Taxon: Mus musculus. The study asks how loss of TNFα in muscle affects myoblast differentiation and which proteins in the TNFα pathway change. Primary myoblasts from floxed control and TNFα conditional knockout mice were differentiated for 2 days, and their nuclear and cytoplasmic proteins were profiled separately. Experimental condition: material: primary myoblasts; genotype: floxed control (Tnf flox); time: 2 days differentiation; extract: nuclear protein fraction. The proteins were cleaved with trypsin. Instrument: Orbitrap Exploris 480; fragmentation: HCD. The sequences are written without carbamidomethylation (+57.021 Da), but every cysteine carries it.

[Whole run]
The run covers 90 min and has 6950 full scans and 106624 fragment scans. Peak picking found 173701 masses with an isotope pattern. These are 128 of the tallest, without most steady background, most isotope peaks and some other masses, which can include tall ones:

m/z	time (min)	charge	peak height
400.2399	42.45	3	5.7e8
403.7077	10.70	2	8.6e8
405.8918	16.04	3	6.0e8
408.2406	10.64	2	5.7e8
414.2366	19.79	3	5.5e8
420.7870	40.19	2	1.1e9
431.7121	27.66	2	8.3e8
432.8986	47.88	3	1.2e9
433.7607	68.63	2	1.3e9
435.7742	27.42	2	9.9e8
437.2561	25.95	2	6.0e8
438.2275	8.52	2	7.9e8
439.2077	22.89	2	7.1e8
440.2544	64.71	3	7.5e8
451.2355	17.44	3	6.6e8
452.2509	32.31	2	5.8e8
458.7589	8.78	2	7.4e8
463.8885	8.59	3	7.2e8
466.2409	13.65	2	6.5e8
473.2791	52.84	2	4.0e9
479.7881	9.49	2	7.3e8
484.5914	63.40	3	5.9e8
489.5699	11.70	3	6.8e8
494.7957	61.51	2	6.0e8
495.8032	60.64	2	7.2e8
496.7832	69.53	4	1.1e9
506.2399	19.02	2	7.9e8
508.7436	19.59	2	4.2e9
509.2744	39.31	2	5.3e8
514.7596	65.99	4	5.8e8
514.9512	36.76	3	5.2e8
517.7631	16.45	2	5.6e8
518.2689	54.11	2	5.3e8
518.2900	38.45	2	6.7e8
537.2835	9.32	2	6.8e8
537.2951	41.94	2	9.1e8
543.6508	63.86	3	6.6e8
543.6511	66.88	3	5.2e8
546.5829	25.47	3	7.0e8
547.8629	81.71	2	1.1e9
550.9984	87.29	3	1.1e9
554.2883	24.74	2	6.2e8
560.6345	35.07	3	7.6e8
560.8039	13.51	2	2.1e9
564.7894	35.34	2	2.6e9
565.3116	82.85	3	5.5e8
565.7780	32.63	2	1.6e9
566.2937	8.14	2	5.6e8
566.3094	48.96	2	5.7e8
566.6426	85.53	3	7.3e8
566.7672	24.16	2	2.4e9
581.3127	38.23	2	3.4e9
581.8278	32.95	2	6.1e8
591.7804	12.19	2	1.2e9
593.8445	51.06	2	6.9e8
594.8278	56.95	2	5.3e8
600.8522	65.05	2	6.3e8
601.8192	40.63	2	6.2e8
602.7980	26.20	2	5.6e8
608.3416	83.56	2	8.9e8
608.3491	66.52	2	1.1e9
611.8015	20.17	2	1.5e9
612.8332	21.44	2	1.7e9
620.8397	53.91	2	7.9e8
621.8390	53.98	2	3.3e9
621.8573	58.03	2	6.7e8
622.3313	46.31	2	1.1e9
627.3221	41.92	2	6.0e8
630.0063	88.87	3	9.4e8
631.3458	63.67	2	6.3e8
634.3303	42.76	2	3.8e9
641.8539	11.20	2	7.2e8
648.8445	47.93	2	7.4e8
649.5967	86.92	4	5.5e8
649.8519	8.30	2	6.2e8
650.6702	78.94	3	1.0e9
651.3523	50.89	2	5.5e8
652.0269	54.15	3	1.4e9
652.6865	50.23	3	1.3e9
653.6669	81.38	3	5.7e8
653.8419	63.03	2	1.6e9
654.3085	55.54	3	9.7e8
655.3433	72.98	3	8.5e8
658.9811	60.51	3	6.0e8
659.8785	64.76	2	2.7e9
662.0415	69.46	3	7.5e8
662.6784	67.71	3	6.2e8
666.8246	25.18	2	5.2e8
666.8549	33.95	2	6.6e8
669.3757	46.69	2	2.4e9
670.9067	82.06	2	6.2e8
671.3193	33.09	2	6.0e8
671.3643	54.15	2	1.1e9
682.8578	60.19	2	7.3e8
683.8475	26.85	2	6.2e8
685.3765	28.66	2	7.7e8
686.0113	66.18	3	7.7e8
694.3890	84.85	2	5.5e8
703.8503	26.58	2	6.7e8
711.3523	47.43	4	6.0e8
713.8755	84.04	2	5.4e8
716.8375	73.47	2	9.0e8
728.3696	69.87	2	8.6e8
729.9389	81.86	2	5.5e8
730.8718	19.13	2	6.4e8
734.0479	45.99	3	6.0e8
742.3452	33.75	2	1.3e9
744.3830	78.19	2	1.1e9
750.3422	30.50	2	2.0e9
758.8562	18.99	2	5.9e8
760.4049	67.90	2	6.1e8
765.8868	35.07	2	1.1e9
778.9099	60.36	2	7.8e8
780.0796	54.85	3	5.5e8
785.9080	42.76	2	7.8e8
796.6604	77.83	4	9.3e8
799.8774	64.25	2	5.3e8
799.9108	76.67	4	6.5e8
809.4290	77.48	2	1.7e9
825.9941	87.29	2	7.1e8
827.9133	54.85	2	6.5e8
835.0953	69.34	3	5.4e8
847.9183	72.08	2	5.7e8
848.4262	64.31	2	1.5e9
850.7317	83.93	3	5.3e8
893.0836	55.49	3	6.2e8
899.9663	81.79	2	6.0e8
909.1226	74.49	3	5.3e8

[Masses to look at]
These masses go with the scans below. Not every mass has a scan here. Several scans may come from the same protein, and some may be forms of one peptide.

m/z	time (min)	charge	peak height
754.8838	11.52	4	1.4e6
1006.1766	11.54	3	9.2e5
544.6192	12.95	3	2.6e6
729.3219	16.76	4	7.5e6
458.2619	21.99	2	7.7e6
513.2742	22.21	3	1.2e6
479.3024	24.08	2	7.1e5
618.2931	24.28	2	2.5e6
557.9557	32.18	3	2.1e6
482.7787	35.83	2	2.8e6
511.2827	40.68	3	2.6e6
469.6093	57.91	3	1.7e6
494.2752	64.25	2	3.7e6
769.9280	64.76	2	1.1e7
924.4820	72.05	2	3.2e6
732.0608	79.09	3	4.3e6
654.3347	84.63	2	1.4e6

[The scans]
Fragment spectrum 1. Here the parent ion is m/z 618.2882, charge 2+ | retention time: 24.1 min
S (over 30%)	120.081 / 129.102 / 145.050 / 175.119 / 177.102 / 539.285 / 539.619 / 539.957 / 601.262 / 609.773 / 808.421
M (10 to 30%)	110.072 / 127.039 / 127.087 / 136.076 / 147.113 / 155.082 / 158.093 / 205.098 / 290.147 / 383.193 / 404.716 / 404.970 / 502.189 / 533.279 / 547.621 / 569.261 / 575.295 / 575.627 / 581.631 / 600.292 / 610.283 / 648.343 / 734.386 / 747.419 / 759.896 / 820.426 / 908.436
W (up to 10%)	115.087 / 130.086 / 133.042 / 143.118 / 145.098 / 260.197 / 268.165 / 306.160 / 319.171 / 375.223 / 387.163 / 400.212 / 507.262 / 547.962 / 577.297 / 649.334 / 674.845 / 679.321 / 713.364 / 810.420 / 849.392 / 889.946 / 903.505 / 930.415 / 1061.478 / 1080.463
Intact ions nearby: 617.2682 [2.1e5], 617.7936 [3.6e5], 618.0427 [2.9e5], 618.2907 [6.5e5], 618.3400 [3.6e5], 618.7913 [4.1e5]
Suggested sequence: RDDDVESIMR (confidence 98%)
From: Myosin XVIIIb (Myo18b, E9PV66)
Assignments: 175.119 y1 +R, 306.160 y2 +M, 734.386 y6, 387.163 b3 +RDD, 502.189 b4 +D, 601.262 b5 +V, 930.415 b8 +ESI, 158.093 y1-NH3, 609.773 precursor-NH3 2+

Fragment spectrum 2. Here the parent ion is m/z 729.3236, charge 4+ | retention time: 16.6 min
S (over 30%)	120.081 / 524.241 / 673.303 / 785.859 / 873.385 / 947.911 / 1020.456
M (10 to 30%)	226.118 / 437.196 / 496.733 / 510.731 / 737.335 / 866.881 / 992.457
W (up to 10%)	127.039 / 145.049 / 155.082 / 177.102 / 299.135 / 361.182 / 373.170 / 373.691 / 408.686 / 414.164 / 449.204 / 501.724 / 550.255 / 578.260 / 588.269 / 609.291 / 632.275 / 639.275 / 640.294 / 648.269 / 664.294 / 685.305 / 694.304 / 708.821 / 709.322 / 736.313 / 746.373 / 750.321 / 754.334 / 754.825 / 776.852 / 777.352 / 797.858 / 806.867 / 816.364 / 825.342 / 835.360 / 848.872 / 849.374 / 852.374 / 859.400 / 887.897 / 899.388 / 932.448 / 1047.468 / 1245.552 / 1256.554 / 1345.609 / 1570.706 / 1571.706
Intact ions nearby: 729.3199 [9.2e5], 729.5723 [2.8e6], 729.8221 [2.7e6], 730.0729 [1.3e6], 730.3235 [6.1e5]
Suggested sequence: unknown

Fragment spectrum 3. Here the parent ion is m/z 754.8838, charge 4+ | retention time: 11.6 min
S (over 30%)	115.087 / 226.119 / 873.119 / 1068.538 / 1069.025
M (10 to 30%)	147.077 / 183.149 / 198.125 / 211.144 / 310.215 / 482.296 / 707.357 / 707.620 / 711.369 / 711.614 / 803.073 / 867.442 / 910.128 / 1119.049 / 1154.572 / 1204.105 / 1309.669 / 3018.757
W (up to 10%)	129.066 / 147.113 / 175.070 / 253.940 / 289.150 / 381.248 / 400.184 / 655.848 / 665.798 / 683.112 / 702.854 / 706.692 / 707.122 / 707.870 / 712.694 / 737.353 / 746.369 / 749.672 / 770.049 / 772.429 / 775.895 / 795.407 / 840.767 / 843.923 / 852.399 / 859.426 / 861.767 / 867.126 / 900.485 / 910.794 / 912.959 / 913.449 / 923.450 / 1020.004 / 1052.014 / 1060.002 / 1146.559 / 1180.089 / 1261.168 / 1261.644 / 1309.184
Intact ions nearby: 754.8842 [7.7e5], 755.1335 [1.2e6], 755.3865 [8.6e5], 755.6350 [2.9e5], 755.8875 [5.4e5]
Suggested sequence: SSPQPLVATPSQHHHQQQQQQQQQIK (confidence 90%)
From: CXXC-type zinc finger protein 1 (Cxxc1, Q9CWW7)
Assignments: 147.113 y1 +K, 772.429 y6, 900.485 y7 +Q, 843.923 y13 2+, 1020.004 y16 2+ +SQH, 1068.538 y17 2+ +P, 712.694 y17 3+, 1119.049 y18 2+ +T, 746.369 y18 3+, 1154.572 y19 2+ +A, 770.049 y19 3+, 1204.105 y20 2+ +V, 803.073 y20 3+, 840.767 y21 3+ +L, 1309.184 y22 2+ +P, 873.119 y22 3+, 711.369 y24 4+ +PQ, 175.070 b2 +SS, 400.184 b4 +PQ, 1060.002 y17-NH3 2+, 147.077 a2, 310.215 internal PLV, 381.248 internal PLVA, 482.296 internal PLVAT, 711.614 y24 4+ isotope

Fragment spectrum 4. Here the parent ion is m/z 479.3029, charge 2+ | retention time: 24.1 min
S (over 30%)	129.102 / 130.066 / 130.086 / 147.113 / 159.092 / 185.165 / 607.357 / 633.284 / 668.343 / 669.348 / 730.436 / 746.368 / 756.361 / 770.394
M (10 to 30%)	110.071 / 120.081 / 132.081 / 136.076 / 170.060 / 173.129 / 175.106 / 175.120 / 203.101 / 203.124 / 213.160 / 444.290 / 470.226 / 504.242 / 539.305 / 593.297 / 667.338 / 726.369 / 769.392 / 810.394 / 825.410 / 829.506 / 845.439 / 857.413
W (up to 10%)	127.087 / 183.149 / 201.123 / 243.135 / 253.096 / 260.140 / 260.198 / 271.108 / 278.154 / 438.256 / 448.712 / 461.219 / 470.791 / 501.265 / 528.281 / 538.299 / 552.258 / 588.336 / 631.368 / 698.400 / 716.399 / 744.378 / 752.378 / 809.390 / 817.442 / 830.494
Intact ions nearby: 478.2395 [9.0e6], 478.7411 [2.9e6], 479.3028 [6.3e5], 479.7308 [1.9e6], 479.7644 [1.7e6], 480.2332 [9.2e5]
Suggested sequence: KVVEELLK (confidence 90%)
From: Myosin XVIIIb (Myo18b, E9PV66)
Assignments: 147.113 y1 +K, 260.198 y2 +L, 631.368 y5 +EEL, 730.436 y6 +V, 829.506 y7 +V, 129.102 y1-H2O, 130.086 y1-NH3, 470.791 precursor-NH3 2+
Further peaks fit a co-eluting peptide: LVIEEAER [z=2] - 175.120 y1, 213.160 b2, 504.242 y4, 633.284 y5, 746.368 y6, 845.439 y7

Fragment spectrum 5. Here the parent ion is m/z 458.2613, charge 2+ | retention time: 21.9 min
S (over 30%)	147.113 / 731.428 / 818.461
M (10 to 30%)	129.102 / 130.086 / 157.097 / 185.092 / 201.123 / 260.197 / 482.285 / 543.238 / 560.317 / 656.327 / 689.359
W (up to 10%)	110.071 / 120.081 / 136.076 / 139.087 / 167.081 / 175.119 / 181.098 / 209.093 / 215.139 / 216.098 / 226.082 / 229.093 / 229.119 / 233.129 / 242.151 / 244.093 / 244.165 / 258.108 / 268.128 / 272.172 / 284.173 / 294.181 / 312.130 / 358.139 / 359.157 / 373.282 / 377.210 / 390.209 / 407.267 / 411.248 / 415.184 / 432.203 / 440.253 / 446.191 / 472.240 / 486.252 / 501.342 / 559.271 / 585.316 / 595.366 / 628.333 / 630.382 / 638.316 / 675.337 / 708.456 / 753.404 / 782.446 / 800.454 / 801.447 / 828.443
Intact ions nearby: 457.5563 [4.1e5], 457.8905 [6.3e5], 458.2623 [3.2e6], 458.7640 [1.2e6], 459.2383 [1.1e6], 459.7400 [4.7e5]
Suggested sequence: PSTEQLLK (confidence 90%)
Assignments: 147.113 y1 +K, 260.197 y2 +L, 373.282 y3 +L, 501.342 y4 +Q, 630.382 y5 +E, 731.428 y6 +T, 818.461 y7 +S, 185.092 b2 +PS, 415.184 b4 +TE, 543.238 b5 +Q, 656.327 b6 +L, 129.102 y1-H2O, 130.086 y1-NH3, 800.454 y7-H2O, 167.081 b2-H2O, 268.128 b3-H2O, 638.316 b6-H2O, 157.097 a2, 628.333 a6, 242.151 internal QL, 258.108 internal EQ, 359.157 internal TEQ, 446.191 internal STEQ, 472.240 internal TEQL

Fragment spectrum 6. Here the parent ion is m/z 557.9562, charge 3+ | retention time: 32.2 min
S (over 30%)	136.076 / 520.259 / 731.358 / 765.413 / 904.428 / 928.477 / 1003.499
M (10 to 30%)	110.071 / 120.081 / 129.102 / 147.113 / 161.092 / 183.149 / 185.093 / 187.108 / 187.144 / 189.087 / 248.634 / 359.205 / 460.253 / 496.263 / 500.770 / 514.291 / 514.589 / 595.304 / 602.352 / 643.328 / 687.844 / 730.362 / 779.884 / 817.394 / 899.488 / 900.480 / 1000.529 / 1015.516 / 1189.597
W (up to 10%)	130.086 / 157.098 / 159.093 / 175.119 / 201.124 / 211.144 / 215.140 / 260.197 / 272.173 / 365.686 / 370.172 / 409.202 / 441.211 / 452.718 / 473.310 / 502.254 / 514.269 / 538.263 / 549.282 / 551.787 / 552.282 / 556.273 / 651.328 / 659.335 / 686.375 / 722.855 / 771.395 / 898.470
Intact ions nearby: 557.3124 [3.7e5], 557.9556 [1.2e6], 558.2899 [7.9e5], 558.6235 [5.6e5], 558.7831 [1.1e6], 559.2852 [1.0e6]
Suggested sequence: IPSGQSVVSSSFHSPR (confidence 99%)
From: Myosin XVIIIb (Myo18b, E9PV66)
Assignments: 175.119 y1 +R, 272.173 y2 +P, 359.205 y3 +S, 496.263 y4 +H, 248.634 y4 2+, 643.328 y5 +F, 730.362 y6 +S, 365.686 y6 2+, 817.394 y7 +S, 409.202 y7 2+, 904.428 y8 +S, 452.718 y8 2+, 1003.499 y9 +V, 502.254 y9 2+, 551.787 y10 2+ +V, 1189.597 y11 +S, 595.304 y11 2+, 659.335 y12 2+ +Q, 687.844 y13 2+ +G, 731.358 y14 2+ +S, 779.884 y15 2+ +P, 520.259 y15 3+, 211.144 b2 +IP, 183.149 a2, 552.282 precursor-NH3 3+, 157.098 internal PS-CO, 185.093 internal PS, 187.108 internal SV, 370.172 internal PSGQ, 556.273 internal PSGQSV, 110.071 immonium H, 120.081 immonium F

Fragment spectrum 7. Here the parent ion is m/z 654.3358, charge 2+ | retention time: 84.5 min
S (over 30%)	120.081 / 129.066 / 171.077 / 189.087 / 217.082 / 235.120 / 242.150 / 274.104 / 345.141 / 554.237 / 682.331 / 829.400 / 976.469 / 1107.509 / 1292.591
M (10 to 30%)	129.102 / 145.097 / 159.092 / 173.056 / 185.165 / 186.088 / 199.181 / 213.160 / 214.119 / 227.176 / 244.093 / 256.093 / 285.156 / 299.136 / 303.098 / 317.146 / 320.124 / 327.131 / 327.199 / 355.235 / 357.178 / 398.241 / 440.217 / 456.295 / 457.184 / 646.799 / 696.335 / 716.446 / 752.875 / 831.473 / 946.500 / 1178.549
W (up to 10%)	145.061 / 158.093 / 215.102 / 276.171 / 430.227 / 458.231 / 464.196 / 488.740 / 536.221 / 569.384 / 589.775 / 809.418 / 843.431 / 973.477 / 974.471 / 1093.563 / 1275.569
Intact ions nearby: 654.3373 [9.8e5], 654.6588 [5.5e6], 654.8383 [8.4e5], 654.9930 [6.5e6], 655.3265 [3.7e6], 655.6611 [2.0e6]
Suggested sequence: VDFDDFLPAIR (confidence 90%)
From: Myosin XVIIIb (Myo18b, E9PV66)
Assignments: 456.295 y4, 569.384 y5 +L, 716.446 y6 +F, 831.473 y7 +D, 946.500 y8 +D, 1093.563 y9 +F, 215.102 b2 +VD, 158.093 y1-NH3, 120.081 immonium F

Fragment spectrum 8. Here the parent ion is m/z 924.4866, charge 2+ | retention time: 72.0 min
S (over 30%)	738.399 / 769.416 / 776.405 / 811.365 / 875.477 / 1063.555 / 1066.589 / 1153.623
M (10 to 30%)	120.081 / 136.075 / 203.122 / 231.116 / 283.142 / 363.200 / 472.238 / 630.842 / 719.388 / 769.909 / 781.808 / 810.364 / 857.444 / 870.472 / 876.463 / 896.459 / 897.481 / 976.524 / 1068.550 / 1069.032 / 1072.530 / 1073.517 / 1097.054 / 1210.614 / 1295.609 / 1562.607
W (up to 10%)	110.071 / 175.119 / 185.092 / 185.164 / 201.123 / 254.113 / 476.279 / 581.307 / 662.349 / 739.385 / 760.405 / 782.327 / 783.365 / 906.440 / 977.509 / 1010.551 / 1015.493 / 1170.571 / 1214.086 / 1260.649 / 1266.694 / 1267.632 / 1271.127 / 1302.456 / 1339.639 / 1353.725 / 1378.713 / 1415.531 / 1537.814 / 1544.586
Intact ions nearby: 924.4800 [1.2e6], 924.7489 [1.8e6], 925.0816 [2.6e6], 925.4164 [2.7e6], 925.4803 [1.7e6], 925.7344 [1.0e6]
Suggested sequence: YFPSSLSPVTPSEALPR (confidence 99%)
From: CXXC-type zinc finger protein 1 (Cxxc1, Q9CWW7)
Assignments: 175.119 y1 +R, 769.416 y7, 870.472 y8 +T, 1066.589 y10 +PV, 1153.623 y11 +S, 1266.694 y12 +L, 1353.725 y13 +S, 1537.814 y15 +PS, 760.405 y15-H2O 2+, 283.142 a2, 472.238 internal PSSLS, 120.081 immonium F, 136.075 immonium Y

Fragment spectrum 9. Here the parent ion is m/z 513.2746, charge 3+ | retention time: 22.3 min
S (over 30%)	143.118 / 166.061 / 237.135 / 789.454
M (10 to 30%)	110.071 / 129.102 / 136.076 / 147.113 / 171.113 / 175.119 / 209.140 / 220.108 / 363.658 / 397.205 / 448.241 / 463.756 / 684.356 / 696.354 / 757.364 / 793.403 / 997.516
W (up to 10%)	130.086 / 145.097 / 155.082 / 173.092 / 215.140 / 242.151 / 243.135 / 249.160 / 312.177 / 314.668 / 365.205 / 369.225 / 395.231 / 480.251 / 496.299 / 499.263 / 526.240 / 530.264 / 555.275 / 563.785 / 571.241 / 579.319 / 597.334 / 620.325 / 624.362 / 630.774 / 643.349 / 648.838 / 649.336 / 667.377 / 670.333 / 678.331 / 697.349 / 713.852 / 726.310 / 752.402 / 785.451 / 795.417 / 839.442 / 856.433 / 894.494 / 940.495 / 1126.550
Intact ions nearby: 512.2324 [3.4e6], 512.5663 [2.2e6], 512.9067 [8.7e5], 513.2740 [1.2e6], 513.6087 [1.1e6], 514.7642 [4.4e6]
Suggested sequence: AVAGLEGTSQQALHR (confidence 99%)
From: Myosin XVIIIb (Myo18b, E9PV66)
Assignments: 175.119 y1 +R, 312.177 y2 +H, 496.299 y4 +AL, 624.362 y5 +Q, 839.442 y7 +SQ, 940.495 y8 +T, 997.516 y9 +G, 499.263 y9 2+, 1126.550 y10 +E, 563.785 y10 2+, 620.325 y11 2+ +L, 648.838 y12 2+ +G, 684.356 y13 2+ +A, 171.113 b2 +AV, 242.151 b3 +A, 555.275 y10-NH3 2+, 143.118 a2, 110.071 immonium H, 649.336 y12 2+ isotope

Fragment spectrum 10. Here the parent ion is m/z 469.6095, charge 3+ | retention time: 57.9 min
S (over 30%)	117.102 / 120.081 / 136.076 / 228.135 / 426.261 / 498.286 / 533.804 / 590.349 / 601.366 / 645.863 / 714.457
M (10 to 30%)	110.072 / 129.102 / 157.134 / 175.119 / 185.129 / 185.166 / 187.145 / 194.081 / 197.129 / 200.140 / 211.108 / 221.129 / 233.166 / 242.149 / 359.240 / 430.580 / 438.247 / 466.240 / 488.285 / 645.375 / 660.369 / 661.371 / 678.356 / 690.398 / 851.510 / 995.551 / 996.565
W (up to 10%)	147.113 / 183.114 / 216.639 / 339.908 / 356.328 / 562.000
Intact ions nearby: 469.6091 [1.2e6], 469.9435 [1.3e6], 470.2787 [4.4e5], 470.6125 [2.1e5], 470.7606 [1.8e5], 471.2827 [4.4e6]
Suggested sequence: VQLAGSHILEALR (confidence 99%)
From: Myosin XVIIIb (Myo18b, E9PV66)
Assignments: 175.119 y1 +R, 359.240 y3 +AL, 488.285 y4 +E, 601.366 y5 +L, 714.457 y6 +I, 851.510 y7 +H, 426.261 y7 2+, 498.286 y9 2+ +GS, 533.804 y10 2+ +A, 590.349 y11 2+ +L, 228.135 b2 +VQ, 645.375 y12-H2O 2+, 645.863 y12-NH3 2+, 211.108 b2-NH3, 200.140 a2, 157.134 internal LA-CO, 185.129 internal LA, 242.149 internal QL, 110.072 immonium H

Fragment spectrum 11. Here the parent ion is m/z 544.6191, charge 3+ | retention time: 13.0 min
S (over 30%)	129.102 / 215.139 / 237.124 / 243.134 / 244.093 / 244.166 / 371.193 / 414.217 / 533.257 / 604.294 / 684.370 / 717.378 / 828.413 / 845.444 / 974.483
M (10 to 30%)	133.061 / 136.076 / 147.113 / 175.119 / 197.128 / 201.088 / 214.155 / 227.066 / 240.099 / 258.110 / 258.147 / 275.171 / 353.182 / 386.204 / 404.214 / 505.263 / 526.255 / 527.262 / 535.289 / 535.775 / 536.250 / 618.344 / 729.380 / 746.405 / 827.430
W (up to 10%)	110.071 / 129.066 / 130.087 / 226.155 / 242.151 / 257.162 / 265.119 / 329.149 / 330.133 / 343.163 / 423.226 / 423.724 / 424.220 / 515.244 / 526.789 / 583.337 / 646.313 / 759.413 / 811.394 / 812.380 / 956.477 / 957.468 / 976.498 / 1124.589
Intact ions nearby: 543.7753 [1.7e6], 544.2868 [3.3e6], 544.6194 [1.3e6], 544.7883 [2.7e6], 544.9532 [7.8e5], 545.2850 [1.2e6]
Suggested sequence: TYSDISSHQGALKPK (confidence 90%)
From: RNA exonuclease 4 (Rexo4, Q6PAQ4)
Assignments: 147.113 y1 +K, 244.166 y2 +P, 583.337 y11 2+, 684.370 y13 2+ +SD, 265.119 b2 +TY, 129.102 y1-H2O, 130.087 y1-NH3, 226.155 y2-H2O, 237.124 a2, 110.071 immonium H, 136.076 immonium Y
Further peaks fit a co-eluting peptide: LEQIAEEQK [z=2] - 243.134 b2, 275.171 y2, 371.193 b3, 404.214 y3, 533.257 y4, 604.294 y5, 717.378 y6, 974.483 y8

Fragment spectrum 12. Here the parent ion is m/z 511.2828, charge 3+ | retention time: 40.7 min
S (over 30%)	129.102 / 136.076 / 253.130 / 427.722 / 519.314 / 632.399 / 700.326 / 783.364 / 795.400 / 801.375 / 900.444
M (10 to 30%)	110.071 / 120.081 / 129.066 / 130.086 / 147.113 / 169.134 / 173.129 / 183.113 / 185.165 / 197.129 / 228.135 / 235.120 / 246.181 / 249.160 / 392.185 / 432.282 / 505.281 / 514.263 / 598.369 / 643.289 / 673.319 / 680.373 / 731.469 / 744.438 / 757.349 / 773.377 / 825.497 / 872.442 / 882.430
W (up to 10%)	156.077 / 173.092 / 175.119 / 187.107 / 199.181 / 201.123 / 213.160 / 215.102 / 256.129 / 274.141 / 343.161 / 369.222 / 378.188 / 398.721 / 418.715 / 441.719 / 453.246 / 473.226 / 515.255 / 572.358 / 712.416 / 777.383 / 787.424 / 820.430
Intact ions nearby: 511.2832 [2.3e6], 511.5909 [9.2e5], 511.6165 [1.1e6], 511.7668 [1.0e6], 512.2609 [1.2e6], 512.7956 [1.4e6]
Suggested sequence: IREDEGTVLSSVVK (confidence 99%)
From: CXXC-type zinc finger protein 1 (Cxxc1, Q9CWW7)
Assignments: 147.113 y1 +K, 246.181 y2 +V, 173.129 y3 2+ +V, 432.282 y4 +S, 519.314 y5 +S, 632.399 y6 +L, 731.469 y7 +V, 514.263 b4, 700.326 b6 +EG, 801.375 b7 +T, 900.444 b8 +V, 129.102 y1-H2O, 130.086 y1-NH3, 783.364 b7-H2O, 392.185 b7-H2O 2+, 882.430 b8-H2O, 441.719 b8-H2O 2+, 773.377 a7, 505.281 precursor-H2O 3+, 183.113 internal TV-H2O, 185.165 internal VL-CO, 187.107 internal SV, 201.123 internal TV, 213.160 internal VL, 256.129 internal SSV-H2O, 274.141 internal SSV

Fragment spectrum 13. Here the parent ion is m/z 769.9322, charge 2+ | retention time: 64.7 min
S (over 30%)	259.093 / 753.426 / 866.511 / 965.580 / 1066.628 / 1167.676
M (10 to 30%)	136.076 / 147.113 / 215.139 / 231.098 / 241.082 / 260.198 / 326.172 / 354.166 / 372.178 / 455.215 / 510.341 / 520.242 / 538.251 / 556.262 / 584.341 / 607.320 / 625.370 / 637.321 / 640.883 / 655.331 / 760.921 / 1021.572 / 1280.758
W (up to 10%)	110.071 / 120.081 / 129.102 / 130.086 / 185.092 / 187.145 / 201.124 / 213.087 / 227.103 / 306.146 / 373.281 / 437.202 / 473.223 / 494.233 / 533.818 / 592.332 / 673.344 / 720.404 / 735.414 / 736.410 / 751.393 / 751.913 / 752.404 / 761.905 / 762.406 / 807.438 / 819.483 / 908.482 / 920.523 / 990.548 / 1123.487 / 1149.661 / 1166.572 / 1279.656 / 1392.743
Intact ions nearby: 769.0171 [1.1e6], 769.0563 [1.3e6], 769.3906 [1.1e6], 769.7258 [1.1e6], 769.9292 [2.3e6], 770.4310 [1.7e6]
Suggested sequence: EEITTVLQDHLLK (confidence 90%)
From: E3 ubiquitin-protein ligase listerin (Ltn1, Q6A009)
Assignments: 147.113 y1 +K, 260.198 y2 +L, 373.281 y3 +L, 510.341 y4 +H, 625.370 y5 +D, 753.426 y6 +Q, 866.511 y7 +L, 965.580 y8 +V, 1066.628 y9 +T, 533.818 y9 2+, 1167.676 y10 +T, 584.341 y10 2+, 1280.758 y11 +I, 640.883 y11 2+, 259.093 b2 +EE, 372.178 b3 +I, 473.223 b4 +T, 673.344 b6 +TV, 1166.572 b10, 1279.656 b11 +L, 1392.743 b12 +L, 129.102 y1-H2O, 130.086 y1-NH3, 735.414 y6-H2O, 1149.661 y10-H2O, 241.082 b2-H2O, 354.166 b3-H2O, 455.215 b4-H2O, 556.262 b5-H2O, 655.331 b6-H2O, 231.098 a2, 760.921 precursor-H2O 2+, 187.145 internal IT-CO, 201.124 internal TV, 215.139 internal IT, 494.233 internal LQDH, 110.071 immonium H

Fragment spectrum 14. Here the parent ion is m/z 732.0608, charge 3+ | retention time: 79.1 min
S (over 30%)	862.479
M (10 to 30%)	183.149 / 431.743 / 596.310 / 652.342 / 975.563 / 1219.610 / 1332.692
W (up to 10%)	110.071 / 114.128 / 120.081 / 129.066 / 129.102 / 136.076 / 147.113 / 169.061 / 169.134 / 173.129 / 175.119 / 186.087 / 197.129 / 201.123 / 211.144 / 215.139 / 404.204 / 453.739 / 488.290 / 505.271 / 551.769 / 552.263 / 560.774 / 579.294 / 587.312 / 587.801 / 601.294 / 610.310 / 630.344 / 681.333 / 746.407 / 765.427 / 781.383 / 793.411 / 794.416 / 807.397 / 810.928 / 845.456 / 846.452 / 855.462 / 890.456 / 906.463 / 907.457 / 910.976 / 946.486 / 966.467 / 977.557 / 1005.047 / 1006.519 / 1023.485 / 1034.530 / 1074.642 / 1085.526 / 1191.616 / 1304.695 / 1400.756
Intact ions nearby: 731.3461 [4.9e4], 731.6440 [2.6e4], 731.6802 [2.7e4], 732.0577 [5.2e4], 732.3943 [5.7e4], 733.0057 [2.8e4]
Suggested sequence: GQGSTLHLGDGPVLPIFQTTR (confidence 99%)
From: Myosin XVIIIb (Myo18b, E9PV66)
Assignments: 175.119 y1 +R, 505.271 y4 +QTT, 652.342 y5 +F, 765.427 y6 +I, 862.479 y7 +P, 431.743 y7 2+, 975.563 y8 +L, 488.290 y8 2+, 1074.642 y9 +V, 1400.756 y13, 1005.047 y19 2+, 186.087 b2 +GQ, 681.333 b7, 794.416 b8 +L, 966.467 b10 +GD, 1023.485 b11 +G, 560.774 b12 2+ +P, 1219.610 b13 +V, 610.310 b13 2+, 1332.692 b14 +L, 845.456 b17 2+ +PIF, 169.061 b2-NH3, 551.769 b12-H2O 2+, 552.263 b12-NH3 2+, 1191.616 a13, 1304.695 a14, 169.134 internal PV-CO, 183.149 internal LP-CO, 197.129 internal PV, 211.144 internal LP, 215.139 internal TL, 110.071 immonium H, 120.081 immonium F

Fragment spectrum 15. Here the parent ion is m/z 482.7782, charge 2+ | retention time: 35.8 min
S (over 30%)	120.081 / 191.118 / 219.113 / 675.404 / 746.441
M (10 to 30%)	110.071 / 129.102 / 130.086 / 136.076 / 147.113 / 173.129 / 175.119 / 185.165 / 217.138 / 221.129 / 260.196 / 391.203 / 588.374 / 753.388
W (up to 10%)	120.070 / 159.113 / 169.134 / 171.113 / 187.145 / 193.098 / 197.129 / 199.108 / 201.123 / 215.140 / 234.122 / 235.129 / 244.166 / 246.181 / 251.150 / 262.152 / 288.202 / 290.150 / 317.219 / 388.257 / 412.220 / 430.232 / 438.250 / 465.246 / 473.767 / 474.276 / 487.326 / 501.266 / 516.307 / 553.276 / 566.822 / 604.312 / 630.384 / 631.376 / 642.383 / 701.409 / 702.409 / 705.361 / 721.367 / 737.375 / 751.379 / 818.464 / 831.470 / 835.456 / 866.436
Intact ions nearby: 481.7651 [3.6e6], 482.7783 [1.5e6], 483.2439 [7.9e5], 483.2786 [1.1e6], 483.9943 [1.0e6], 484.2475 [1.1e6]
Suggested sequence: AFASSLAAVK (confidence 99%)
From: Myosin XVIIIb (Myo18b, E9PV66)
Assignments: 147.113 y1 +K, 246.181 y2 +V, 317.219 y3 +A, 388.257 y4 +A, 588.374 y6 +SL, 675.404 y7 +S, 746.441 y8 +A, 219.113 b2 +AF, 290.150 b3 +A, 129.102 y1-H2O, 130.086 y1-NH3, 438.250 y9-H2O 2+, 191.118 a2, 262.152 a3, 473.767 precursor-H2O 2+, 171.113 internal AV, 173.129 internal SL-CO, 201.123 internal SL, 120.081 immonium F

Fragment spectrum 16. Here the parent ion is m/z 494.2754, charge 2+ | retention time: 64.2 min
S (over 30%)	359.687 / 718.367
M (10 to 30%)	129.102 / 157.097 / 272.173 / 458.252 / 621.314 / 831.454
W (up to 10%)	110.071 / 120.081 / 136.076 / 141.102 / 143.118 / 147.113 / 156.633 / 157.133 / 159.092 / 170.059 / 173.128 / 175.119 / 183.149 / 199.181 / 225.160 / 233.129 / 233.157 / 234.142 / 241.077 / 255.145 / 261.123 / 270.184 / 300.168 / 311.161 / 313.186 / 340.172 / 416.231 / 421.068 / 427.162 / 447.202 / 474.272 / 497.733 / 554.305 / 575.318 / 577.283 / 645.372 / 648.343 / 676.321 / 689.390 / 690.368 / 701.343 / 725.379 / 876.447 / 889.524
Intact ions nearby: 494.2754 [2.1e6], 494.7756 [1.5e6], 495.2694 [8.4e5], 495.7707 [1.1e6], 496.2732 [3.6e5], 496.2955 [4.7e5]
Suggested sequence: GVLPYWPR (confidence 99%)
From: E3 ubiquitin-protein ligase listerin (Ltn1, Q6A009)
Assignments: 175.119 y1 +R, 272.173 y2 +P, 458.252 y3 +W, 621.314 y4 +Y, 311.161 y4 2+, 718.367 y5 +P, 359.687 y5 2+, 831.454 y6 +L, 416.231 y6 2+, 157.097 b2 +GV, 270.184 b3 +L, 255.145 y2-NH3, 701.343 y5-NH3, 129.102 a2, 233.129 internal PY-CO, 261.123 internal PY, 447.202 internal PYW, 136.076 immonium Y, 159.092 immonium W

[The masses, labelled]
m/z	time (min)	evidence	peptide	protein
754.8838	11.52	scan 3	SSPQPLVATPSQHHHQQQQQQQQQIK	Cxxc1
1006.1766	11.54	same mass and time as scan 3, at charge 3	SSPQPLVATPSQHHHQQQQQQQQQIK	Cxxc1
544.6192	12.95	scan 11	TYSDISSHQGALKPK	Rexo4
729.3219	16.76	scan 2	unknown	-
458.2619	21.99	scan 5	PSTEQLLK	-
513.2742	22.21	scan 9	AVAGLEGTSQQALHR	Myo18b
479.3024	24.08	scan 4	KVVEELLK	Myo18b
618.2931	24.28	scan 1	RDDDVESIMR	Myo18b
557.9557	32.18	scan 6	IPSGQSVVSSSFHSPR	Myo18b
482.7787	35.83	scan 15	AFASSLAAVK	Myo18b
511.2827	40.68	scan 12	IREDEGTVLSSVVK	Cxxc1
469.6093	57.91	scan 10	VQLAGSHILEALR	Myo18b
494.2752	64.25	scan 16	GVLPYWPR	Ltn1
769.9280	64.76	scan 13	EEITTVLQDHLLK	Ltn1
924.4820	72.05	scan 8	YFPSSLSPVTPSEALPR	Cxxc1
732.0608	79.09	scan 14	GQGSTLHLGDGPVLPIFQTTR	Myo18b
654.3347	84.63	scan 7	VDFDDFLPAIR	Myo18b

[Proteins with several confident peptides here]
- Scans 1, 4, 6, 7, 9, 10, 14 and 15: 8 peptides of Myosin XVIIIb (Myo18b, E9PV66). These scans cover residues 1183-1197, 1204-1213, 1282-1294, 1335-1342, 2182-2197, 2305-2325, 2478-2488 and 2591-2600 of its 2605 residues.
- Scans 3, 8 and 12: 3 peptides of CXXC-type zinc finger protein 1 (Cxxc1, Q9CWW7). These scans cover residues 142-167, 222-238 and 258-271 of its 660 residues.
- Scans 13 and 16: 2 peptides of E3 ubiquitin-protein ligase listerin (Ltn1, Q6A009). These scans cover residues 101-108 and 188-200 of its 1767 residues.